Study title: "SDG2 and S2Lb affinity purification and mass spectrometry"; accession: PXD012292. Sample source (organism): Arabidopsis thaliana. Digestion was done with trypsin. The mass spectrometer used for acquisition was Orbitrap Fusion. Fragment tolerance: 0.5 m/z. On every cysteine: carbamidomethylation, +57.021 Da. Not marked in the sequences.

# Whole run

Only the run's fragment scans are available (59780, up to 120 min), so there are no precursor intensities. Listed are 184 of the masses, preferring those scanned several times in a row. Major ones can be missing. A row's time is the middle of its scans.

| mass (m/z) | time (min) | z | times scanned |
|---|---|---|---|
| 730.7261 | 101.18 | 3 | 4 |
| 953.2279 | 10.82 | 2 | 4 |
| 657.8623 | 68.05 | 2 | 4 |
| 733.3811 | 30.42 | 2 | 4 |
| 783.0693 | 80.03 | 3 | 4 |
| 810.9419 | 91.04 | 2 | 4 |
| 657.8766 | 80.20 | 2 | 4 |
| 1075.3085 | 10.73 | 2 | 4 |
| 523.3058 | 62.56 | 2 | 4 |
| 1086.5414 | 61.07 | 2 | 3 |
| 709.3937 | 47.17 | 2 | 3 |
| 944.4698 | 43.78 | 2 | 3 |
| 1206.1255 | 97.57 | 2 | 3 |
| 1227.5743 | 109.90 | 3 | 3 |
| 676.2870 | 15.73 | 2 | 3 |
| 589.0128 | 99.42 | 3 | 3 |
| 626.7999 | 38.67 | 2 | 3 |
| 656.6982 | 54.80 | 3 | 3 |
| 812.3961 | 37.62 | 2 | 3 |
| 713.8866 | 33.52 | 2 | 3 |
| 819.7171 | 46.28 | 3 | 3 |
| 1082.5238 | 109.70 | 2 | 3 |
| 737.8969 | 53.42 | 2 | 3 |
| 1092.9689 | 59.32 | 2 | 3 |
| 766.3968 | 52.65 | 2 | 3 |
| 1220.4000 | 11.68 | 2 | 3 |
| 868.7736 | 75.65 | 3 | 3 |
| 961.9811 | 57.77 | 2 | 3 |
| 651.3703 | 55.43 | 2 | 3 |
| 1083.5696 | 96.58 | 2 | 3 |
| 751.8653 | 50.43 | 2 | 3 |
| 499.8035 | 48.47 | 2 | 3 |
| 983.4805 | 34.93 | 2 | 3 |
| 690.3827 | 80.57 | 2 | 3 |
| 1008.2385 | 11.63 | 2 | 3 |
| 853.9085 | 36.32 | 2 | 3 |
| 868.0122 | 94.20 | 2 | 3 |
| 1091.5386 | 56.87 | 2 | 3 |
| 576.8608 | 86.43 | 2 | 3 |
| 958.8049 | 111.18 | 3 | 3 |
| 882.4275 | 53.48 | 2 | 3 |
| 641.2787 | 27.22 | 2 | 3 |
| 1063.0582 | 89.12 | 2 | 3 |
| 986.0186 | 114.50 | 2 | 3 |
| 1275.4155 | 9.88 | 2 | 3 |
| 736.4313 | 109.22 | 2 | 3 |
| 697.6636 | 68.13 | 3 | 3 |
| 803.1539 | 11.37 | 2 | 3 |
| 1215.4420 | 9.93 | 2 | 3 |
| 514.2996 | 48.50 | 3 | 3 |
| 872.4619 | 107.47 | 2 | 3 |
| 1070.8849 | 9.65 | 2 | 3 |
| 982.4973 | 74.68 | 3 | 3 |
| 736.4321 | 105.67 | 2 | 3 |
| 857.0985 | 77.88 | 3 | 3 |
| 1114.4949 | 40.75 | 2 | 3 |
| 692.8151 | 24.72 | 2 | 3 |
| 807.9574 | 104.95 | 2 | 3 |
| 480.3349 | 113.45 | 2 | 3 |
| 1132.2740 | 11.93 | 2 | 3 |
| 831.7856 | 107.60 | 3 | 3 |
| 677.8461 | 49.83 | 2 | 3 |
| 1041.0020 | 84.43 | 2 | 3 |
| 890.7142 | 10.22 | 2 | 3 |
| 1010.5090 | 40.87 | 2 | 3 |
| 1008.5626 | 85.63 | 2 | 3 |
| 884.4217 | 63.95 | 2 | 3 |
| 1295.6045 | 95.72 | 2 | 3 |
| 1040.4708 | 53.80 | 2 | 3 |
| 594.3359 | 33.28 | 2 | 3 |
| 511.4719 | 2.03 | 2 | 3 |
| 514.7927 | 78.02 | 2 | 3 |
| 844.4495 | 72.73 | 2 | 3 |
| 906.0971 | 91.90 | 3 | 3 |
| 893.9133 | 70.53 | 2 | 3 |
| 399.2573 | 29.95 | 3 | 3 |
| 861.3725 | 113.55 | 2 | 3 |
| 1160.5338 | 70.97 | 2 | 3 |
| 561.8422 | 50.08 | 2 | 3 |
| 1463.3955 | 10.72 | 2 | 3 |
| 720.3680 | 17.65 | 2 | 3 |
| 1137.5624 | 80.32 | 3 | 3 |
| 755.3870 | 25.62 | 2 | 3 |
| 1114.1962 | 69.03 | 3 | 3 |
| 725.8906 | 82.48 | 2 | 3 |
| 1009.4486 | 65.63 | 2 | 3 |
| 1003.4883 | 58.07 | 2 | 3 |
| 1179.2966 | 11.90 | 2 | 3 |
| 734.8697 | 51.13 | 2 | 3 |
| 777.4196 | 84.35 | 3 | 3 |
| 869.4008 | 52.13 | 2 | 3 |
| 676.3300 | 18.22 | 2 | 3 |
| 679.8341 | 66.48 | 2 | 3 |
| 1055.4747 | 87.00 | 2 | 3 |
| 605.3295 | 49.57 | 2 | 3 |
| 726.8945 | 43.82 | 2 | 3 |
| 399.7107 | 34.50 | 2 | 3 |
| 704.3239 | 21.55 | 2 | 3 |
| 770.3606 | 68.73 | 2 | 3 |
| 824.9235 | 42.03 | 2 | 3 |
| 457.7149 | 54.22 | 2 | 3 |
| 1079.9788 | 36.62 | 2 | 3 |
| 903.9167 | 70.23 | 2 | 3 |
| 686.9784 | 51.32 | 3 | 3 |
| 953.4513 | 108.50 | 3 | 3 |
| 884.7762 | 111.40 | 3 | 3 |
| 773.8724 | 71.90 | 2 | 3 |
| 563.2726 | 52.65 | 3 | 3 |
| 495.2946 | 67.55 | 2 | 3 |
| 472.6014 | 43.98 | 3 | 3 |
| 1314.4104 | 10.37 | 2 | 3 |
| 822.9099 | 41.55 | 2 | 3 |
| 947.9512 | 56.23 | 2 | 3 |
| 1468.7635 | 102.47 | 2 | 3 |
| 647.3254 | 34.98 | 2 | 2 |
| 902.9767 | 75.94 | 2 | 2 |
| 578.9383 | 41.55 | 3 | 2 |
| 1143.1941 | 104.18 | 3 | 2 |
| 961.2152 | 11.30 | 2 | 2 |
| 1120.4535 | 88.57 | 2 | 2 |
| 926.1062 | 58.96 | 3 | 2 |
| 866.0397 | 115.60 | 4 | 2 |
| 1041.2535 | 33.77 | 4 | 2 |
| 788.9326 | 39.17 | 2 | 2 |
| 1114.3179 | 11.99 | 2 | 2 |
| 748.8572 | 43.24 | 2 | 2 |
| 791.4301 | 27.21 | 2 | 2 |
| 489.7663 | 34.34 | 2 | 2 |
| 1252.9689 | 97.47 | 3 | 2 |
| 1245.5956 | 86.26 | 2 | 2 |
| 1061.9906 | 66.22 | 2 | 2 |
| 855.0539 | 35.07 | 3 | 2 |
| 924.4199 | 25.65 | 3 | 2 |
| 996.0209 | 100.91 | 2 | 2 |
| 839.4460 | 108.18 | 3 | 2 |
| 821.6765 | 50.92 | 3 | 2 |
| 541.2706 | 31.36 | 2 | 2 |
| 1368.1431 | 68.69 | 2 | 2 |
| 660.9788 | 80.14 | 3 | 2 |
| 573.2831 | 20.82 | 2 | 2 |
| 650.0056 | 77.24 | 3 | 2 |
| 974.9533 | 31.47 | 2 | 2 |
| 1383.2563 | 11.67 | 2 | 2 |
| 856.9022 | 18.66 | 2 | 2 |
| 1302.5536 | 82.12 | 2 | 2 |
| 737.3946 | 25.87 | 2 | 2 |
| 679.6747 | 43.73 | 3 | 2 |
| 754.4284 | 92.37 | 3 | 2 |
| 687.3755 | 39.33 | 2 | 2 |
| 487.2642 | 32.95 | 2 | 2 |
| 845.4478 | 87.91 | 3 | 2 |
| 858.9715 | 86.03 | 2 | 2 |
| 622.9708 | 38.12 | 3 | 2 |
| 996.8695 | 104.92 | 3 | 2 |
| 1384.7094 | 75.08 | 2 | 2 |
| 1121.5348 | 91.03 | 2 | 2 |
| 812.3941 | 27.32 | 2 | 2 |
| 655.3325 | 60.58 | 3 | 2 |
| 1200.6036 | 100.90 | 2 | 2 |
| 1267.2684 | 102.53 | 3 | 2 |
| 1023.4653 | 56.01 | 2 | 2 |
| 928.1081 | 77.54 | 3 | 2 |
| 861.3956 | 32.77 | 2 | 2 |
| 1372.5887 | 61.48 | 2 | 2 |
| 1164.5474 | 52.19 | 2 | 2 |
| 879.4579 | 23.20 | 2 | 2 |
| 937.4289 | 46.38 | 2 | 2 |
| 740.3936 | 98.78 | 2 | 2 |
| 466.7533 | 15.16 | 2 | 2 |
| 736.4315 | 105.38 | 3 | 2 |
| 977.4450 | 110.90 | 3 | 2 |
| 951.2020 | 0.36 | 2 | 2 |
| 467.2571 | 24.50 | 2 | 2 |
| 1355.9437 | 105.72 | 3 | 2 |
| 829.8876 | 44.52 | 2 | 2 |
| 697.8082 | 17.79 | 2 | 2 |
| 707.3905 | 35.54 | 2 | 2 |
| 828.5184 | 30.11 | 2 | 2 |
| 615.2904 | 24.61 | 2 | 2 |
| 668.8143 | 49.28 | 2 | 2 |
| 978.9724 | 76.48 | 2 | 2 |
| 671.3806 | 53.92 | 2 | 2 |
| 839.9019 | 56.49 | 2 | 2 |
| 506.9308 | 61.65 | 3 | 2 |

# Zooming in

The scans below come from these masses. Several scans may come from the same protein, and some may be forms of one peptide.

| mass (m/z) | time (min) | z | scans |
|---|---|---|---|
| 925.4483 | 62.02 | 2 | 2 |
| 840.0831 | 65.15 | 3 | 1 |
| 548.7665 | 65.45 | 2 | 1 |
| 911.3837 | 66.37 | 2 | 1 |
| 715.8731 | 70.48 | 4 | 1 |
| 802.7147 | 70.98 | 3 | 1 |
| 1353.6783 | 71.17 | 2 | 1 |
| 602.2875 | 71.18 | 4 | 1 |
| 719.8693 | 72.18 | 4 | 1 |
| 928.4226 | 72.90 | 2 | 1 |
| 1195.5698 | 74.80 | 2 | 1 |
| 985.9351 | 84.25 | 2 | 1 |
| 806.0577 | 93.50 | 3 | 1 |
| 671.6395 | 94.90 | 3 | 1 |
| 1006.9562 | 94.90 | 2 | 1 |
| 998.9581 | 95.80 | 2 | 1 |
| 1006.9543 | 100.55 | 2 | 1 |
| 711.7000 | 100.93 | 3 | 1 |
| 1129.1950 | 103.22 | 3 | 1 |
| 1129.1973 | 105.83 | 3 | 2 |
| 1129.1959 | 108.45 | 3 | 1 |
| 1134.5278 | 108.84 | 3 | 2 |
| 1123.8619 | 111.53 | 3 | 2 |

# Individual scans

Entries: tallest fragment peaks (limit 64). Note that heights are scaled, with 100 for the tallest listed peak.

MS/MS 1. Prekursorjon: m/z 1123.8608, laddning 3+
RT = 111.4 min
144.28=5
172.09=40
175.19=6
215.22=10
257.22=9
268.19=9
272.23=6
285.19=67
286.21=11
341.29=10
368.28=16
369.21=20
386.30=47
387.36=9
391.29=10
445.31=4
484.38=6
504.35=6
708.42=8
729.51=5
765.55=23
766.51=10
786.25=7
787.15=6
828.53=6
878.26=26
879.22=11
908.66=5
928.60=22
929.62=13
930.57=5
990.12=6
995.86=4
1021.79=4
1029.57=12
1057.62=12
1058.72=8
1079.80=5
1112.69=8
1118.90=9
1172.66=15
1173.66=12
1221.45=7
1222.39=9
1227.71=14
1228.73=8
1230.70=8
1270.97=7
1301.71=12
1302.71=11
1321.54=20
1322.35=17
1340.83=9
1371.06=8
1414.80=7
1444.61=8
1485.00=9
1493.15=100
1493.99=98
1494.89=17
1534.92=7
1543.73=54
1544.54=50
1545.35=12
Potential peptides:
- NGITPFVTVFHWDTPQDLEDEYGGFLSER: 99%
Source protein: Beta-glucosidase 23 (BGLU23, Q9SR37)
Interpreted peaks: 1493.15 is y25^2+, 285.19 is b3, 386.30 is b4, 172.09 is b2, 878.26 is y15^2+, 765.55 is y7, 928.60 is y8, 369.21 is b4-NH3, 1321.54 is y22^2+, 368.28 is b4-H2O, 1172.66 is y10, 1057.62 is y9, 1301.71 is y11, 1173.66 is y10 M+1, 1029.57 is y26^3+, 1302.71 is y11 M+1, 391.29 is y3, 766.51 is y7 M+1, 387.36 is b4 M+1, 257.22 is a3, 268.19 is b3-NH3, 1371.06 is y23^2+, 1444.61 is y24^2+, 708.42 is y6, 1414.80 is y12, 1270.97 is y21^2+, 175.19 is y1, 504.35 is y4, 144.28 is a2, 729.51 is b7, 995.86 is y25^3+

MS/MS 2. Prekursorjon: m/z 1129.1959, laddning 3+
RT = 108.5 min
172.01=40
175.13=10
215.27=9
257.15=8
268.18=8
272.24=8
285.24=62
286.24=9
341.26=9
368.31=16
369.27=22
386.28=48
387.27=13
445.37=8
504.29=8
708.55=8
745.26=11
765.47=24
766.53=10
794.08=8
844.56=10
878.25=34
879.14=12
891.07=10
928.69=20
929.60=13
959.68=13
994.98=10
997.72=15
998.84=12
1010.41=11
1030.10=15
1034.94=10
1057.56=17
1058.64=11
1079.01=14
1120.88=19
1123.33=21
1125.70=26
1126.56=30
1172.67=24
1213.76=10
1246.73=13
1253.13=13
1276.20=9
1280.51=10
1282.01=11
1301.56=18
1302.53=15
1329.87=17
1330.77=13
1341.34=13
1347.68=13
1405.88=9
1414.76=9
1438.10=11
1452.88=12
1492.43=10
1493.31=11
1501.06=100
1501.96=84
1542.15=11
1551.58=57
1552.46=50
Potential peptides:
- NGITPFVTVFHW[Oxidation]DTPQDLEDEYGGFLSER: 45%
- NGITPFVTVFH[Oxidation]WDTPQDLEDEYGGFLSER: 15%
- NGITP[Oxidation]FVTVFHWDTPQDLEDEYGGFLSER: 5%
Localization is not certain.
Source protein: Beta-glucosidase 23 (BGLU23, Q9SR37), if the peptide is right
Interpreted peaks, assuming the first: 1501.06 is y25^2+, 285.24 is b3, 1551.58 is y26^2+, 386.28 is b4, 172.01 is b2, 878.25 is y15^2+, 1172.67 is y10, 765.47 is y7, 369.27 is b4-NH3, 1123.33 is precursor-H2O^3+, 1301.56 is y11, 1057.56 is y9, 368.31 is b4-H2O, 1302.53 is y11 M+1, 387.27 is b4 M+1, 1213.76 is b11, 766.53 is y7 M+1, 175.13 is y1, 1414.76 is y12, 268.18 is b3-NH3, 257.15 is a3, 504.29 is y4

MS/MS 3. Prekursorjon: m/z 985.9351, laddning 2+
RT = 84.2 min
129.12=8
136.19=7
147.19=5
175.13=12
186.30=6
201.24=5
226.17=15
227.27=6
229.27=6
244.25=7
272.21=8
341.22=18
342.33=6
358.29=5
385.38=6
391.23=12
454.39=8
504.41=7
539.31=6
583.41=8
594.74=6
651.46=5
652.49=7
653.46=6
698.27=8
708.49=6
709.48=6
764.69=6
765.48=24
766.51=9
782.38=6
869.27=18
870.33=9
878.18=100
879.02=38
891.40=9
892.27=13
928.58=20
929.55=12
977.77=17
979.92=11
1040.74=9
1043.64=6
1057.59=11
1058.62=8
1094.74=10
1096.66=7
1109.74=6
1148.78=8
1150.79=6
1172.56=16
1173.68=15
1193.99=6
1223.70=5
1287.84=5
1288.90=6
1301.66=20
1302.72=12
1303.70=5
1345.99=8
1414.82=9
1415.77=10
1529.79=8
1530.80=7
Relative to scan 1, the neutral mass is about 1398.70 Da lighter. Shared peaks include scan 1's y6, y7, y8, y9, y10, y11, y12 and y15^2+.
Potential peptides:
- DTPQDLEDEYGGFLSER: 99%
Source protein: Beta-glucosidase 23 (BGLU23, Q9SR37)
Interpreted peaks: 878.18 is y15^2+, 765.48 is y7, 928.58 is y8, 1301.66 is y11, 977.77 is precursor-NH3^2+, 1172.56 is y10, 1173.68 is y10 M+1, 929.55 is y8 M+1, 175.13 is y1, 391.23 is y3, 1302.72 is y11 M+1, 1057.59 is y9, 766.51 is y7 M+1, 1414.82 is y12, 1529.79 is y13, 1058.62 is y9 M+1, 136.19 is immonium Y, 1530.80 is y13 M+1, 652.49 is b6-H2O, 504.41 is y4, 708.49 is y6, 782.38 is b7-NH3, 1043.64 is b9, 539.31 is b5-H2O, 651.46 is y5

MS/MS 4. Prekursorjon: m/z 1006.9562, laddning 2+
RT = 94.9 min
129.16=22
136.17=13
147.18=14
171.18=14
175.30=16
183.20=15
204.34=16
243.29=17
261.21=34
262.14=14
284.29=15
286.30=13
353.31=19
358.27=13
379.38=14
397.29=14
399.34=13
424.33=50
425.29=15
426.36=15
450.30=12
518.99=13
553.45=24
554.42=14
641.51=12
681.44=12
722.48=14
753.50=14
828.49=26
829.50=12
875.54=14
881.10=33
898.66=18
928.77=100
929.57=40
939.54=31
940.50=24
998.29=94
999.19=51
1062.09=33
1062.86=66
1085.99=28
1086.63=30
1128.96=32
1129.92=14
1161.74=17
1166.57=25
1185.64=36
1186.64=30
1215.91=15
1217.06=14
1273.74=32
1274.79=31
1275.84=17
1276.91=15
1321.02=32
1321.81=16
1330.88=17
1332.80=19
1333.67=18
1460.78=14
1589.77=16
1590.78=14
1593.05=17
Potential peptides:
- [Acetyl]-DFREYADFVFQEYGGK: 35%
Source protein: Beta-glucosidase 23 (BGLU23, Q9SR37), if the peptide is right
Interpreted peaks: 928.77 is y15^2+, 998.29 is precursor-H2O^2+, 424.33 is y4, 1185.64 is b9, 261.21 is y3, 939.54 is b7, 1186.64 is b9 M+1, 1086.63 is b8, 828.49 is y7, 553.45 is y5, 940.50 is b7 M+1, 129.16 is y1-H2O, 1332.80 is b10, 1333.67 is b10 M+1, 243.29 is y3-H2O, 1589.77 is b12, 204.34 is y2, 425.29 is y4 M+1, 1460.78 is b11, 147.18 is y1, 1590.78 is b12 M+1, 753.50 is b5, 136.17 is immonium Y, 681.44 is y6, 829.50 is y7 M+1

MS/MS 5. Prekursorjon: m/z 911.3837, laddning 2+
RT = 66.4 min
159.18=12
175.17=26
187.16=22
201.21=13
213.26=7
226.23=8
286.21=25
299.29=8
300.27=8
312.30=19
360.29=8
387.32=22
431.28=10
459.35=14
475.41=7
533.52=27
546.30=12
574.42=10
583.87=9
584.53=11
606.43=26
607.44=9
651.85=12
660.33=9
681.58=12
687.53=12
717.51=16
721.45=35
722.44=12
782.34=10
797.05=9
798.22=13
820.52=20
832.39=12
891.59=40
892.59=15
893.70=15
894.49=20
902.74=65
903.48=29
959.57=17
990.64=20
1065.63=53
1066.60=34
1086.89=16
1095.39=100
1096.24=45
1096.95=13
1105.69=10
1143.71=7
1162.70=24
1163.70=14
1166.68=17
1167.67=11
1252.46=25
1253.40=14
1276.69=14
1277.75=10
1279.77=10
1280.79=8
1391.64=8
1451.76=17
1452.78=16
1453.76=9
Potential peptides:
- [Acetyl]-CNNDNGDVAVDFFHR: 85%
Source protein: Beta-glucosidase 23 (BGLU23, Q9SR37)
Interpreted peaks: 902.74 is precursor-H2O^2+, 891.59 is y7, 721.45 is y5, 606.43 is y4, 175.17 is a1 or y1, 1162.70 is y10, 820.52 is y6, 990.64 is y8, 312.30 is y2, 892.59 is y7 M+1, 459.35 is y3, 1276.69 is y11, 1163.70 is y10 M+1, 687.53 is y12-H2O^2+, 832.39 is b7, 546.30 is b4, 722.44 is y5 M+1, 1277.75 is y11 M+1, 431.28 is b3, 1105.69 is y9, 660.33 is b5, 607.44 is y4 M+1, 300.27 is b2-NH3, 299.29 is b2-H2O, 1391.64 is y12

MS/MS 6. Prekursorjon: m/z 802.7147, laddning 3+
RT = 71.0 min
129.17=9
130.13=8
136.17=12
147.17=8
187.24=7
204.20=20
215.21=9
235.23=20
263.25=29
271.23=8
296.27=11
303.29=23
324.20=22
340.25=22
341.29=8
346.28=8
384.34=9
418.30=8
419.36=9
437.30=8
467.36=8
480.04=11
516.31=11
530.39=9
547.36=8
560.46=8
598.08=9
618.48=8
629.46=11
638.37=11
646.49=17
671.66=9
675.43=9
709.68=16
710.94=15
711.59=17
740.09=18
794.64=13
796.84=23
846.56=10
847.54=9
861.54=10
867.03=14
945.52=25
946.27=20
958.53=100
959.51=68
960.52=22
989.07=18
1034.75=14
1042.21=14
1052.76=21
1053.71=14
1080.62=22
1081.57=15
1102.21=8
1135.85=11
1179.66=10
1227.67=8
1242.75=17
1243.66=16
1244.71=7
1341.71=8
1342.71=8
Potential peptides:
- HWITFNEPW[Oxidation]VFSHAGYDVGK: 65%
- HWITFNEP[Oxidation]WVFSHAGYDVGK: 10%
Localization is not certain.
Source protein: Beta-glucosidase 23 (BGLU23, Q9SR37), if the peptide is right
Interpreted peaks, assuming the first: 796.84 is precursor-H2O^3+, 303.29 is y3, 324.20 is b2, 1080.62 is y10, 1052.76 is b17^2+, 204.20 is y2, 740.09 is y13^2+, 1081.57 is y10 M+1, 1042.21 is y18^2+, 136.17 is immonium Y, 296.27 is a2, 638.37 is y6, 846.56 is y8, 1179.66 is y11, 861.54 is y15^2+, 129.17 is y1-H2O, 419.36 is b3-H2O, 467.36 is y9^2+, 1227.67 is b9, 418.30 is y4, 147.17 is y1, 437.30 is b3, 1102.21 is b18^2+, 187.24 is y2-NH3

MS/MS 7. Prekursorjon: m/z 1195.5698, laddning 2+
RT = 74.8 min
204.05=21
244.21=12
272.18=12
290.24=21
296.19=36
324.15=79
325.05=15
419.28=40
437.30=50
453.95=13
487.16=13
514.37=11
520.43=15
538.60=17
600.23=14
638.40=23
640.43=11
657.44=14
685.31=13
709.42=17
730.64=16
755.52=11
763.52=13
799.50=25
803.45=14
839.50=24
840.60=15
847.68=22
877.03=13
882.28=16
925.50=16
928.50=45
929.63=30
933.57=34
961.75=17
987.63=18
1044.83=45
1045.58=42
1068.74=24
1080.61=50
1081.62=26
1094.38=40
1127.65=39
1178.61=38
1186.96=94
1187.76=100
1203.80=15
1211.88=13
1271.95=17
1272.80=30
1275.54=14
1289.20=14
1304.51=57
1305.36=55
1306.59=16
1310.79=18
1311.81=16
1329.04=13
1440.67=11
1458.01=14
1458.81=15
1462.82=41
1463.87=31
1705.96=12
Potential peptides:
- HWITFNEPWVFSHAGYDVGK: 99%
Source protein: Beta-glucosidase 23 (BGLU23, Q9SR37)
Interpreted peaks: 1186.96 is precursor-H2O^2+, 324.15 is b2, 437.30 is b3, 1080.61 is y10, 928.50 is b7, 1044.83 is b17^2+, 1462.82 is y13, 1094.38 is b18^2+, 419.28 is b3-H2O, 296.19 is a2, 933.57 is y9, 1463.87 is y13 M+1, 929.63 is b7 M+1, 1081.62 is y10 M+1, 799.50 is b6, 638.40 is y6, 1310.79 is b10, 709.42 is y7, 1311.81 is b10 M+1, 520.43 is b4-H2O, 657.44 is a5, 877.03 is b14^2+, 685.31 is b5, 1705.96 is y15, 1440.67 is b11-NH3

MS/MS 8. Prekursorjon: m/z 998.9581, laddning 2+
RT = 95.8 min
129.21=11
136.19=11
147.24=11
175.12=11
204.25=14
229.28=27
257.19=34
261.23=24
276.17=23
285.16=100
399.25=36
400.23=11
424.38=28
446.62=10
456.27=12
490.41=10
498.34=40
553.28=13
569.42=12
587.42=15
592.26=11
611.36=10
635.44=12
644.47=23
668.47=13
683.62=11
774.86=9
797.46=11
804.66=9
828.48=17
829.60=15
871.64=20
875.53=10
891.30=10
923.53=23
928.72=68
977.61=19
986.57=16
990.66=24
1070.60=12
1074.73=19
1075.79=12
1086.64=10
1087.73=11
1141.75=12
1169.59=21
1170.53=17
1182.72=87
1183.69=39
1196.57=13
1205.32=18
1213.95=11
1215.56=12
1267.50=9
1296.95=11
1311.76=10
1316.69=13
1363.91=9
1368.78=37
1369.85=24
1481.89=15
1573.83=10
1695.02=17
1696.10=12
Potential peptides:
- [Delta:H(2)C(2)]-DFREYADFVFQEYGGK: 40%
Source protein: Beta-glucosidase 23 (BGLU23, Q9SR37), if the peptide is right
Interpreted peaks: 928.72 is y15^2+, 424.38 is y4, 261.23 is y3 or a2, 923.53 is b7, 1169.59 is b9, 1074.73 is y9, 828.48 is y7, 1170.53 is b9 M+1, 204.25 is y2, 553.28 is y5, 1316.69 is b10, 1070.60 is b8, 1075.79 is y9 M+1, 136.19 is immonium Y, 147.24 is y1, 129.21 is y1-H2O, 1573.83 is b12

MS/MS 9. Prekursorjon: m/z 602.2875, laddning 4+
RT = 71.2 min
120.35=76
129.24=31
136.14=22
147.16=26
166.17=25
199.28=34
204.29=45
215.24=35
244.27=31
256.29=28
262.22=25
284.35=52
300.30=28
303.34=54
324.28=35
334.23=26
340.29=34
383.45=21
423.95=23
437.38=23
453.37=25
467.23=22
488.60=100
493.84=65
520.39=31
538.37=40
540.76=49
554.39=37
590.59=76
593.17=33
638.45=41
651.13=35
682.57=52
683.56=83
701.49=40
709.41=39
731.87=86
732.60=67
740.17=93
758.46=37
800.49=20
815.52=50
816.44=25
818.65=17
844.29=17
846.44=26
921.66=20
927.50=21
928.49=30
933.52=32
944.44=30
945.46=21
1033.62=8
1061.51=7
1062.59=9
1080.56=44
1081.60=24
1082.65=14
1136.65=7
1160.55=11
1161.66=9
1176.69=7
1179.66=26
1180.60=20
Potential peptides:
- HW[Oxidation]ITFNEPWVFSHAGYDVGK: 45%
- H[Oxidation]WITFNEPWVFSHAGYDVGK: 25%
Localization is not certain.
Source protein: Beta-glucosidase 23 (BGLU23, Q9SR37), if the peptide is right
Interpreted peaks, assuming the first: 488.60 is y13^3+, 731.87 is y13^2+, 683.56 is y12^2+, 120.35 is immonium F, 590.59 is y11^2+, 303.34 is y3, 815.52 is b6, 540.76 is y10^2+, 204.29 is y2, 1080.56 is y10, 638.45 is y6, 701.49 is b5, 709.41 is y7, 554.39 is b4, 340.29 is b2, 933.52 is y9, 129.24 is y1-H2O, 944.44 is b7, 147.16 is y1, 1179.66 is y11, 846.44 is y8, 453.37 is b3, 816.44 is b6 M+1, 1081.60 is y10 M+1, 423.95 is y8^2+, 136.14 is immonium Y, 945.46 is b7 M+1, 1180.60 is y11 M+1, 1062.59 is y10-H2O, 1033.62 is y18^2+

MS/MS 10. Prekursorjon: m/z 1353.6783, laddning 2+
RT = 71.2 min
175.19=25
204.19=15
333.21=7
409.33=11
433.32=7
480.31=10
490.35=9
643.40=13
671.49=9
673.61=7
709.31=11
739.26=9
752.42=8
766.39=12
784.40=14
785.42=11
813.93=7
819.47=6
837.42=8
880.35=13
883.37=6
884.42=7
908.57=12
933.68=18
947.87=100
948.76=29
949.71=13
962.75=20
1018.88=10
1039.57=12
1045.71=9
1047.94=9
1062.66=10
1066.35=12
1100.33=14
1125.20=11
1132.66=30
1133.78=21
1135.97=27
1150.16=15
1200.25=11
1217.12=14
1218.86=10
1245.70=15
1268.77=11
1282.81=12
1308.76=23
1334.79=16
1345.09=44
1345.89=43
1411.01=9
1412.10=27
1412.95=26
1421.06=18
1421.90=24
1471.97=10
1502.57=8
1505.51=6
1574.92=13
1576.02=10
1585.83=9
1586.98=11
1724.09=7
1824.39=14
Potential peptides:
- SGYEAYLVTHNLLISHAEAVEAYR: 99%
Source protein: Beta-glucosidase 23 (BGLU23, Q9SR37)
Interpreted peaks: 1345.09 is precursor-H2O^2+, 1132.66 is y10, 1135.97 is y20^2+, 175.19 is y1, 1133.78 is y10 M+1, 1245.70 is y11, 784.40 is b7, 1100.33 is y19^2+, 1574.92 is b14, 643.40 is a6, 766.39 is b7-H2O, 908.57 is y8, 1200.25 is y21^2+, 409.33 is y3, 1586.98 is y14 M+1, 480.31 is a5, 1018.88 is y18^2+, 1576.02 is b14 M+1, 1471.97 is y13, 1585.83 is y14, 1045.71 is y9, 490.35 is b5-H2O, 837.42 is y7, 883.37 is b8, 819.47 is y7-H2O

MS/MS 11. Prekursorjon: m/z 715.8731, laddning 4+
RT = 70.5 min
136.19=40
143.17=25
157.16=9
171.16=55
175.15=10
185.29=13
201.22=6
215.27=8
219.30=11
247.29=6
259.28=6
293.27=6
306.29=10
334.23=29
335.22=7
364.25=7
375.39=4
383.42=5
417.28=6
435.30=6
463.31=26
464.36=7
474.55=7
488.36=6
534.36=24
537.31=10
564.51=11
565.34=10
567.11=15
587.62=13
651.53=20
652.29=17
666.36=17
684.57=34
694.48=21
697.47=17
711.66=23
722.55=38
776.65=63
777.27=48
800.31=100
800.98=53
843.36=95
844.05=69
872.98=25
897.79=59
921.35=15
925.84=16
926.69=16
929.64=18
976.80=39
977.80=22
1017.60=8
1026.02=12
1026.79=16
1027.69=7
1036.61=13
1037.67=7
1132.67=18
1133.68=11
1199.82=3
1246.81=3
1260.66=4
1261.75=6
Potential peptides:
- [Delta:H(2)C(2)]-SGYEAYLVTHNLLISHAEAVEAYRK: 80%
Source protein: Beta-glucosidase 23 (BGLU23, Q9SR37), if the peptide is right
Interpreted peaks: 800.31 is y21^3+ or y14^2+, 843.36 is y22^3+, 776.65 is y20^3+, 897.79 is y23^3+, 171.16 is b2, 136.19 is immonium Y, 976.80 is y17^2+, 722.55 is y19^3+, 684.57 is y18^3+, 334.23 is b3, 463.31 is b4, 143.17 is a2, 534.36 is b5 or y14^3+, 711.66 is precursor-H2O^4+, 651.53 is y17^3+, 666.36 is y5, 697.47 is b6, 1036.61 is y9, 587.62 is y10^2+, 1026.02 is y18^2+, 306.29 is a3, 537.31 is y4, 464.36 is b4 M+1, 1037.67 is y9 M+1, 435.30 is a4, 1261.75 is b11, 383.42 is y6^2+, 1260.66 is y11, 1199.82 is y21^2+

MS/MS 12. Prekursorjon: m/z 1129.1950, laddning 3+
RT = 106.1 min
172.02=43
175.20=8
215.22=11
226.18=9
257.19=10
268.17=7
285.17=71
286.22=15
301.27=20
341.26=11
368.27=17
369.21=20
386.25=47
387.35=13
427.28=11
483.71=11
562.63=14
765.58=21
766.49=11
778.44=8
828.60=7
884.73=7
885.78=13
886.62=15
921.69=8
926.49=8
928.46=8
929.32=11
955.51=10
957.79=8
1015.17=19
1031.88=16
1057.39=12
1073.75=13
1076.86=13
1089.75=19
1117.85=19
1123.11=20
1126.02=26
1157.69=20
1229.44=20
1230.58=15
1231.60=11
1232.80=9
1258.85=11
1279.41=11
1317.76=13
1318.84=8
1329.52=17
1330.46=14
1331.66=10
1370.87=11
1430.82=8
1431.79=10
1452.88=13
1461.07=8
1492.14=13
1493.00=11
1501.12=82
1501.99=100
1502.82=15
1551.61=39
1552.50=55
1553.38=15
Potential peptides: no peptide assigned

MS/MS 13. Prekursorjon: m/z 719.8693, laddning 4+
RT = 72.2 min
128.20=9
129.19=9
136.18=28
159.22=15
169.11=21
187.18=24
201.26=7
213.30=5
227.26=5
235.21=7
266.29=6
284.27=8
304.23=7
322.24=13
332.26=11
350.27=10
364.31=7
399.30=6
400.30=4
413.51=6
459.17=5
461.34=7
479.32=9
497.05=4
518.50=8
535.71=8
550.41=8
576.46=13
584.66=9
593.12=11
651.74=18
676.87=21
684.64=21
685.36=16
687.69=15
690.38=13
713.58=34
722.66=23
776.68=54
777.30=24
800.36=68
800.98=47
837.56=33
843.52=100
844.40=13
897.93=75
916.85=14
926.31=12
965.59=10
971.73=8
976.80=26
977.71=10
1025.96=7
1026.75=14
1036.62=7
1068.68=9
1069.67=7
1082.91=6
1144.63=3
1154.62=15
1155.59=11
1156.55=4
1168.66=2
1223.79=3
Potential peptides:
- [Acetyl]-SGYEAYLVTHNLLISHAEAVEAYRK: 75%
Source protein: Beta-glucosidase 23 (BGLU23, Q9SR37), if the peptide is right
Interpreted peaks: 843.52 is y22^3+, 897.93 is y23^3+, 776.68 is y20^3+, 713.58 is b6, 837.56 is y22-H2O^3+, 136.18 is immonium Y, 976.80 is y17^2+, 187.18 is b2, 684.64 is y18^3+, 651.74 is y17^3+, 159.22 is a2, 916.85 is y24^3+, 1026.75 is b9, 322.24 is a3, 926.31 is y16^2+, 332.26 is b3-H2O, 965.59 is y8, 350.27 is b3, 479.32 is b4, 550.41 is b5, 461.34 is b4-H2O, 1036.62 is y9, 1082.91 is y19^2+

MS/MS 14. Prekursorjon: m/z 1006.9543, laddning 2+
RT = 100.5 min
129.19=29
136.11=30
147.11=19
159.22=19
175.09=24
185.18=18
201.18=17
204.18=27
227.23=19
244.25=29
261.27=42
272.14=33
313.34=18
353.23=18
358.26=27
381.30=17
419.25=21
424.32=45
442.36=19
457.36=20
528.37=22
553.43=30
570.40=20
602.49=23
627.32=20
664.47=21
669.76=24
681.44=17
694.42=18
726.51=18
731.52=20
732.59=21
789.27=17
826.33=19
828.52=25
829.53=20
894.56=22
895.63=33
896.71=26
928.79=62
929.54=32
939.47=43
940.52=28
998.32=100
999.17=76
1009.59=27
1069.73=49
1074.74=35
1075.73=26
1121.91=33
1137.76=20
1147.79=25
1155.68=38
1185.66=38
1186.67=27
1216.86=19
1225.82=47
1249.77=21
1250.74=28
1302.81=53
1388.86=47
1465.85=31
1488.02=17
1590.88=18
Potential peptides: none found

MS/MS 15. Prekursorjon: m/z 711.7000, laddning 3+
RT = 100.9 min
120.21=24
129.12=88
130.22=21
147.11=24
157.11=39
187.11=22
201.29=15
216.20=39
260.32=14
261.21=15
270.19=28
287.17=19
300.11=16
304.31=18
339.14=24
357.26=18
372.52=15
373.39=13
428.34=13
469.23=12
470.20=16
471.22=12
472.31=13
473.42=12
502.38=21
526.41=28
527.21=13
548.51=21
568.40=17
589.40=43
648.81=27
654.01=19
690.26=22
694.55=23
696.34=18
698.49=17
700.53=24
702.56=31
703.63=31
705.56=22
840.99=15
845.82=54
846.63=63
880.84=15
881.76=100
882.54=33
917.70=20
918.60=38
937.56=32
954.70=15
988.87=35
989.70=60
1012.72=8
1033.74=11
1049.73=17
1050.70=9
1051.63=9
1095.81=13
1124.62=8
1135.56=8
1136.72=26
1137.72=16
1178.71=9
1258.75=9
Potential peptides:
- GVSQAGVQ[Deamidated]FYHDLIDELIK: 90%
Source protein: Beta-glucosidase 23 (BGLU23, Q9SR37)
Interpreted peaks: 881.76 is y15^2+, 129.12 is a2 or y1-H2O, 845.82 is y14^2+, 216.20 is a3, 157.11 is b2, 988.87 is y17^2+, 937.56 is b17^2+, 703.63 is y11^2+, 702.56 is b13^2+, 147.11 is y1, 120.21 is immonium F, 502.38 is y4, 548.51 is y9^2+, 880.84 is b16^2+, 260.32 is y2, 1258.75 is y10

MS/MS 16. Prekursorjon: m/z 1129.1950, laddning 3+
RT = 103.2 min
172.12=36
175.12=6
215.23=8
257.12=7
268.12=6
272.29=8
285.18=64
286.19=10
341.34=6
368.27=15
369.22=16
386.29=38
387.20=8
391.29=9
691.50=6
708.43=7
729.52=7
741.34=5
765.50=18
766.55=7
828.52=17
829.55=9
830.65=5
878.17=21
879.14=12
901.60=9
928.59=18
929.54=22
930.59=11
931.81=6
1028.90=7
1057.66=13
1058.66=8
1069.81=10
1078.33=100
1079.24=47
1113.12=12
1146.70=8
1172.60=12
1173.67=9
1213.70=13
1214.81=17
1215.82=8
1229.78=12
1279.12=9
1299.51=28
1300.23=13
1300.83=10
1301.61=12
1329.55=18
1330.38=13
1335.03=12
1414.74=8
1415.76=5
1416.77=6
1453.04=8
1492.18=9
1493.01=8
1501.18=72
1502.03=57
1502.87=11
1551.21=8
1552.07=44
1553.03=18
Compared with scan 1, the neutral mass is about 16.00 Da heavier. Shared peaks include scan 1's y1, y3, y7, y9, y10, y11, y12 and y15^2+. Moved by the same mass, divided by the ion's charge: scan 1's y22^2+ to 1329.55, y25^2+ to 1501.18.
Potential peptides:
- NGITPFVTVFHW[Oxidation]DTPQDLEDEYGGFLSER: 65%
- NGITPFVTVFH[Oxidation]WDTPQDLEDEYGGFLSER: 10%
Localization is not certain.
Source protein: Beta-glucosidase 23 (BGLU23, Q9SR37), if the peptide is right
Interpreted peaks, assuming the first: 1501.18 is y25^2+, 285.18 is b3, 386.29 is b4, 172.12 is b2, 929.54 is b9, 878.17 is y15^2+, 928.59 is y8 or y16^2+, 1329.55 is y22^2+, 765.50 is y7, 369.22 is b4-NH3, 368.27 is b4-H2O, 1057.66 is y9, 1213.70 is b11, 1172.60 is y10, 1301.61 is y11, 1229.78 is b21^2+, 930.59 is b9 M+1, 1173.67 is y10 M+1, 901.60 is a9, 391.29 is y3, 1551.21 is y26^2+, 1146.70 is y19-H2O^2+, 387.20 is b4 M+1, 1414.74 is y12, 766.55 is y7 M+1, 257.12 is a3, 729.52 is b7, 268.12 is b3-NH3, 175.12 is y1, 691.50 is y6-NH3

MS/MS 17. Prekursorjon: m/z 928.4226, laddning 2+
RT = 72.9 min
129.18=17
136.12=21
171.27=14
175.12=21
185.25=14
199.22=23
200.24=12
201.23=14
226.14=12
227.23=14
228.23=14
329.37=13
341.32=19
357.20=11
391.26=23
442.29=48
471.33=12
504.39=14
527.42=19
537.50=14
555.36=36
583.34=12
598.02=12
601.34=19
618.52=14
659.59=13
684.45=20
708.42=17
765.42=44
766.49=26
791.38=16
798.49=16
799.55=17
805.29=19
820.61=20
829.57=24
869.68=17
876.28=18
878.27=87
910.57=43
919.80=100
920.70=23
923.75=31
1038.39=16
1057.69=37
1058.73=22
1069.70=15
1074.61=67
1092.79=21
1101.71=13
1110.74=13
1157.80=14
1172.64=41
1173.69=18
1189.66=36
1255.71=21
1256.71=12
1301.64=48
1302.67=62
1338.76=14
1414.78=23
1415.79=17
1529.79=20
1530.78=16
Against scan 3, the neutral mass is about 115.03 Da lighter. Recurring here: scan 3's y6, y7, y9, y10, y11, y12, y13 and y15^2+.
Potential peptides:
- TPQDLEDEYGGFLSER: 99%
Source protein: Beta-glucosidase 23 (BGLU23, Q9SR37)
Interpreted peaks: 919.80 is precursor-H2O^2+, 878.27 is y15^2+, 1301.64 is y11, 442.29 is b4, 765.42 is y7, 1172.64 is y10, 1057.69 is y9, 555.36 is b5, 766.49 is y7 M+1, 829.57 is y14^2+, 391.26 is y3, 199.22 is b2, 1414.78 is y12, 1058.73 is y9 M+1, 175.12 is y1, 136.12 is immonium Y, 820.61 is y14-H2O^2+, 684.45 is b6, 1529.79 is y13, 527.42 is a5, 1173.69 is y10 M+1, 799.55 is b7, 1415.79 is y12 M+1, 708.42 is y6, 1530.78 is y13 M+1, 171.27 is a2, 504.39 is y4

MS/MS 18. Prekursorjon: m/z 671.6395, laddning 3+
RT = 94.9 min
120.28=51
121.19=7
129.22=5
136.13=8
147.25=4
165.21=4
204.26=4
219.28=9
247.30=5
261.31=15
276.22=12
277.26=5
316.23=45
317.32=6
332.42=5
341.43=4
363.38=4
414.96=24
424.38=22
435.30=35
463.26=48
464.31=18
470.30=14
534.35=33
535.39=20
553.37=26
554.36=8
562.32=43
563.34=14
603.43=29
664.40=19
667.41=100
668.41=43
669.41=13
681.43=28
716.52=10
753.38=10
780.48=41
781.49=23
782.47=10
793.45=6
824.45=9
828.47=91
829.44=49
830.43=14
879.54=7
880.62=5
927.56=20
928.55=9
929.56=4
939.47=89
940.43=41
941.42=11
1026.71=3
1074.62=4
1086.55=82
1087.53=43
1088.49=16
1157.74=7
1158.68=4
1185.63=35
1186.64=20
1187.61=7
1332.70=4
Potential peptides:
- [Acetyl]-DFREYADFVFQEYGGK: 55%
Source protein: Beta-glucosidase 23 (BGLU23, Q9SR37), if the peptide is right
Interpreted peaks: 828.47 is y7, 939.47 is b7, 1086.55 is b8, 120.28 is immonium F, 829.44 is y7 M+1, 562.32 is a4, 1087.53 is b8 M+1, 940.43 is b7 M+1, 1185.63 is b9, 681.43 is y6, 553.37 is y5, 414.96 is y7^2+, 424.38 is y4, 1186.64 is b9 M+1, 927.56 is y8, 664.40 is y6-NH3, 261.31 is y3, 470.30 is b7^2+, 753.38 is b5, 824.45 is b6, 554.36 is y5 M+1, 136.13 is immonium Y, 129.22 is y1-H2O, 204.26 is y2, 147.25 is y1, 1074.62 is y9, 341.43 is y6^2+, 1332.70 is b10

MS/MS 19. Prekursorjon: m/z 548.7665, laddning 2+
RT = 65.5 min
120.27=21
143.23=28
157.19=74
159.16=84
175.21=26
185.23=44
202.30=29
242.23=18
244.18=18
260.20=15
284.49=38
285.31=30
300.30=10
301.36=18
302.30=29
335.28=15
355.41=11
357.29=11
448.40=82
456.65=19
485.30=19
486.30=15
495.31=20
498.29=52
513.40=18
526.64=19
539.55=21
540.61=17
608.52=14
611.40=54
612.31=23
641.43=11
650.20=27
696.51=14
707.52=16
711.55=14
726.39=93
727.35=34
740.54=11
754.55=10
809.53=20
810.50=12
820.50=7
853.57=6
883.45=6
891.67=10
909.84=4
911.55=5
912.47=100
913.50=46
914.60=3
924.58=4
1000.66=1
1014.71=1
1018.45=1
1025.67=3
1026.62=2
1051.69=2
Potential peptides:
- ALWDIYCR: 99%
Source protein: Beta-glucosidase 23 (BGLU23, Q9SR37) (or a close relative)
Interpreted peaks: 912.47 is y6, 726.39 is y5, 159.16 is immonium W, 157.19 is a2 or y1-H2O, 611.40 is y4, 498.29 is y3, 913.50 is y6 M+1, 185.23 is b2, 727.35 is y5 M+1, 175.21 is y1, 612.31 is y4 M+1, 513.40 is y7^2+, 335.28 is y2, 1025.67 is y7, 1026.62 is y7 M+1

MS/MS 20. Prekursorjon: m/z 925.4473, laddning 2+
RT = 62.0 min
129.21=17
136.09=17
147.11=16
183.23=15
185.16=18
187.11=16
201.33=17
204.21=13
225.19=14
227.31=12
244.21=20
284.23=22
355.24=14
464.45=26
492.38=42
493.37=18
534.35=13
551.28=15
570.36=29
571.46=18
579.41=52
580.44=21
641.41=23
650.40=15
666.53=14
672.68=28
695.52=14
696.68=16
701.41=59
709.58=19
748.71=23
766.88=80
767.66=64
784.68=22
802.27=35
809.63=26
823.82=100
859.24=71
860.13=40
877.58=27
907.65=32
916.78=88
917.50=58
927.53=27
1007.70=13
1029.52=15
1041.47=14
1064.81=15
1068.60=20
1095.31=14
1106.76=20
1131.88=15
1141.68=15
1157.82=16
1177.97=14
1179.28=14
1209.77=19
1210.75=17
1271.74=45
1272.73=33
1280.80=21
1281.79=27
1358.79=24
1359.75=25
Potential peptides:
- IGIAHSPAWFEAHDLAD: 99%
Source protein: Beta-glucosidase 23 (BGLU23, Q9SR37)
Interpreted peaks: 823.82 is b15^2+, 916.78 is precursor-H2O^2+, 766.88 is b14^2+, 859.24 is b16^2+, 917.50 is y8, 579.41 is b6, 1271.74 is y11, 492.38 is b5, 1272.73 is y11 M+1, 570.36 is y5, 464.45 is a5, 1359.75 is y12 M+1, 1358.79 is y12, 641.41 is y6, 748.71 is y13^2+, 284.23 is b3, 1280.80 is b12, 580.44 is b6 M+1, 1209.77 is b11, 709.58 is b13^2+, 493.37 is b5 M+1, 1210.75 is b11 M+1, 355.24 is b4

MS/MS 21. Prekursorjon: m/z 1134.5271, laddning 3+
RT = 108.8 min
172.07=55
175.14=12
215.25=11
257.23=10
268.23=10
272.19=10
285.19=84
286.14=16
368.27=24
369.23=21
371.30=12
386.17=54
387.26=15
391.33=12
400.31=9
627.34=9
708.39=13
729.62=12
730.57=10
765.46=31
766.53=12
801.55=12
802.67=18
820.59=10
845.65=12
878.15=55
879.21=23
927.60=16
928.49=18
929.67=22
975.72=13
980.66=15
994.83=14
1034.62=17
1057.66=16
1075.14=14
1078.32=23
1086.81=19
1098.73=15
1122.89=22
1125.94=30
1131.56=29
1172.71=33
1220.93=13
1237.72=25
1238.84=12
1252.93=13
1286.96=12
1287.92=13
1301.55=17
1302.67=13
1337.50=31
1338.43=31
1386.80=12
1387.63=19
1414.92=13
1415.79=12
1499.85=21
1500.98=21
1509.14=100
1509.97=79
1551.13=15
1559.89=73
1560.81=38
Relative to scan 1, this peptide measures about 32.00 Da heavier. Shared peaks include that scan's y1, y3, y6, y7, y9, y10, y11 and y15^2+. Shifted by that mass, divided by the ion's charge: that scan's y21^2+ to 1286.96, y22^2+ to 1337.50, y23^2+ to 1386.80, y25^2+ to 1509.14.
Potential peptides:
- NGITPFVTVFHW[Dioxidation]DTPQDLEDEYGGFLSER: 75%
Source protein: Beta-glucosidase 23 (BGLU23, Q9SR37), if the peptide is right
Interpreted peaks: 1509.14 is y25^2+, 285.19 is b3, 172.07 is b2, 878.15 is y15^2+, 386.17 is b4, 1172.71 is y10, 765.46 is y7, 1337.50 is y22^2+, 368.27 is b4-H2O, 929.67 is b9, 1499.85 is y25-H2O^2+, 928.49 is y8 or y16^2+, 1301.55 is y11, 1057.66 is y9, 387.26 is b4 M+1, 994.83 is b17^2+, 1302.67 is y11 M+1, 708.39 is y6, 1386.80 is y23^2+, 1286.96 is y21^2+, 766.53 is y7 M+1, 175.14 is y1, 391.33 is y3, 729.62 is b7, 820.59 is y14-H2O^2+, 268.23 is b3-NH3, 257.23 is a3

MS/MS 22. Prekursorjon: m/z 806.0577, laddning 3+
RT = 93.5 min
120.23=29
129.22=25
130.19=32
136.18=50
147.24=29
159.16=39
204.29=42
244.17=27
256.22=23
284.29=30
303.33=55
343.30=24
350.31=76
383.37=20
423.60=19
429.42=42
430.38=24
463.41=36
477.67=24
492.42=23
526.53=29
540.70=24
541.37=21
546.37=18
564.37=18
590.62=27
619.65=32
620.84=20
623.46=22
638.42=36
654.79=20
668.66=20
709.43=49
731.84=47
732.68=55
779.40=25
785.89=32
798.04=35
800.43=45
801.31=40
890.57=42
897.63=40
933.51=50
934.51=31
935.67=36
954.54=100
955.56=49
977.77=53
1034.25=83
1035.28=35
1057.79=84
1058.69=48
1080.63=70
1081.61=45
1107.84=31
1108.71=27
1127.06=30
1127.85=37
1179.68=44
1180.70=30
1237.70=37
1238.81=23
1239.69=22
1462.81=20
Potential peptides:
- [Delta:H(2)C(2)]-HWITFNEPWVFSHAGYDVGK: 40%
Source protein: Beta-glucosidase 23 (BGLU23, Q9SR37), if the peptide is right
Interpreted peaks: 954.54 is b7, 1057.79 is b17^2+, 1034.25 is y18^2+, 350.31 is b2, 1080.63 is y10, 303.33 is y3, 977.77 is y17^2+, 933.51 is y9, 136.18 is immonium Y, 709.43 is y7, 955.56 is b7 M+1, 731.84 is y13^2+, 800.43 is precursor-H2O^3+, 1081.61 is y10 M+1, 1179.68 is y11, 204.29 is y2, 159.16 is immonium W, 1237.70 is b9, 463.41 is b3, 638.42 is y6, 785.89 is b12^2+, 619.65 is b9^2+, 934.51 is y9 M+1, 1180.70 is y11 M+1, 147.24 is y1, 526.53 is b8^2+, 120.23 is immonium F, 590.62 is y11^2+, 129.22 is y1-H2O, 540.70 is y10^2+, 1238.81 is b9 M+1, 1462.81 is y13, 564.37 is b4, 546.37 is b4-H2O

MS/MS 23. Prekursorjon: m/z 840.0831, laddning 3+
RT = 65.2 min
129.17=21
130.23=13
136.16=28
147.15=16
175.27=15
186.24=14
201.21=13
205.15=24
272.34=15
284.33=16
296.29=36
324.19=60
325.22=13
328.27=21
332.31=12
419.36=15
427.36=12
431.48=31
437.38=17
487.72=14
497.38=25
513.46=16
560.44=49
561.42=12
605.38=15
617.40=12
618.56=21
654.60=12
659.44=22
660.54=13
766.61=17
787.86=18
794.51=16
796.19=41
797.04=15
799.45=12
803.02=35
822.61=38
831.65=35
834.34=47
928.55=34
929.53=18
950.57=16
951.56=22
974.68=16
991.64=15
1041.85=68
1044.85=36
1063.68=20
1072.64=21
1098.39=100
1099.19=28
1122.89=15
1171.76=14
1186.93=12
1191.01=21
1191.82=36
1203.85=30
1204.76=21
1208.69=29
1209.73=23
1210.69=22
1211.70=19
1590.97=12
Against scan 7, the neutral mass is about 128.10 Da heavier. The peaks in common include scan 7's b2, b3, b6, b7 and b17^2+. Shifted by that mass: that scan's y6 to 766.61 (y7 here), y10 to 1208.69 (y11 here), y13 to 1590.97 (y14 here).
Potential peptides:
- HWITFNEPWVFSHAGYDVGKK: 99%
Source protein: Beta-glucosidase 23 (BGLU23, Q9SR37)
Interpreted peaks: 1098.39 is y19^2+, 1041.85 is y18^2+, 324.19 is b2, 834.34 is precursor-H2O^3+, 796.19 is y14^2+, 1044.85 is b17^2+, 296.29 is a2, 928.55 is b7, 431.48 is y4, 1208.69 is y11, 136.16 is immonium Y, 1209.73 is y11 M+1, 129.17 is y1-H2O, 1191.01 is y20^2+, 929.53 is b7 M+1, 766.61 is y7, 437.38 is b3, 974.68 is y9, 794.51 is y20^3+, 147.15 is y1, 513.46 is b8^2+, 1122.89 is b19^2+, 419.36 is b3-H2O or y8^2+, 1590.97 is y14, 332.31 is y3, 799.45 is b6, 654.60 is y12^2+, 1186.93 is b20^2+

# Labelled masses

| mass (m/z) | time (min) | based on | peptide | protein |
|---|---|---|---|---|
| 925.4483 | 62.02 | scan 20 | IGIAHSPAWFEAHDLAD | BGLU23 |
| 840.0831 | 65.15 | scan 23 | HWITFNEPWVFSHAGYDVGKK | BGLU23 |
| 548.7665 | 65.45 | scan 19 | ALWDIYCR | BGLU23 (or a close relative) |
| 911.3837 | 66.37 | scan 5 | [Acetyl]-CNNDNGDVAVDFFHR | BGLU23 |
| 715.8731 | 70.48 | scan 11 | [Delta:H(2)C(2)]-SGYEAYLVTHNLLISHAEAVEAYRK (uncertain) | BGLU23, if the peptide is right |
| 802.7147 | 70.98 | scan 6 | HWITFNEPW[Oxidation]VFSHAGYDVGK (uncertain) | BGLU23, if the peptide is right |
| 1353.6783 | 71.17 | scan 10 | SGYEAYLVTHNLLISHAEAVEAYR | BGLU23 |
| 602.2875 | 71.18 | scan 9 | HW[Oxidation]ITFNEPWVFSHAGYDVGK (only a guess) | BGLU23, if the peptide is right |
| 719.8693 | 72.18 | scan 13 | [Acetyl]-SGYEAYLVTHNLLISHAEAVEAYRK (uncertain) | BGLU23, if the peptide is right |
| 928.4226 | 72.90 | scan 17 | TPQDLEDEYGGFLSER | BGLU23 |
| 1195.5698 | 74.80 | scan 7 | HWITFNEPWVFSHAGYDVGK | BGLU23 |
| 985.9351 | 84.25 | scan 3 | DTPQDLEDEYGGFLSER | BGLU23 |
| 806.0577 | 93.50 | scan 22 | [Delta:H(2)C(2)]-HWITFNEPWVFSHAGYDVGK (only a guess) | BGLU23, if the peptide is right |
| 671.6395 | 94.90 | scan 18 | [Acetyl]-DFREYADFVFQEYGGK (uncertain) | BGLU23, if the peptide is right |
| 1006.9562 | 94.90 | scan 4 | [Acetyl]-DFREYADFVFQEYGGK (only a guess) | BGLU23, if the peptide is right |
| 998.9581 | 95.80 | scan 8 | [Delta:H(2)C(2)]-DFREYADFVFQEYGGK (only a guess) | BGLU23, if the peptide is right |
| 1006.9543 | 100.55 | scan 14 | unknown | - |
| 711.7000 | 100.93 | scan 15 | GVSQAGVQ[Deamidated]FYHDLIDELIK | BGLU23 |
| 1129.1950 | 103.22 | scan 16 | NGITPFVTVFHW[Oxidation]DTPQDLEDEYGGFLSER (uncertain) | BGLU23, if the peptide is right |
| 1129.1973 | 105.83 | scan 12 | unknown | - |
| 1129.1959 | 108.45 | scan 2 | NGITPFVTVFHW[Oxidation]DTPQDLEDEYGGFLSER (only a guess) | BGLU23, if the peptide is right |
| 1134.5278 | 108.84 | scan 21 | NGITPFVTVFHW[Dioxidation]DTPQDLEDEYGGFLSER (uncertain) | BGLU23, if the peptide is right |
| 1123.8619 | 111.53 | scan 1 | NGITPFVTVFHWDTPQDLEDEYGGFLSER | BGLU23 |

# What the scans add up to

- Scans 1, 3, 5, 7, 10, 15, 17, 19, 20 and 23: 10 peptides of Beta-glucosidase 23 (BGLU23, Q9SR37). These scans cover residues 67-74, 80-94, 128-175, 197-217, 235-258 and 268-284 of its 524 residues. 1 of the peptides could also come from a close relative. Scans 2, 4, 6, 8, 9, 11, 13, 16, 18, 21 and 22 may belong here too.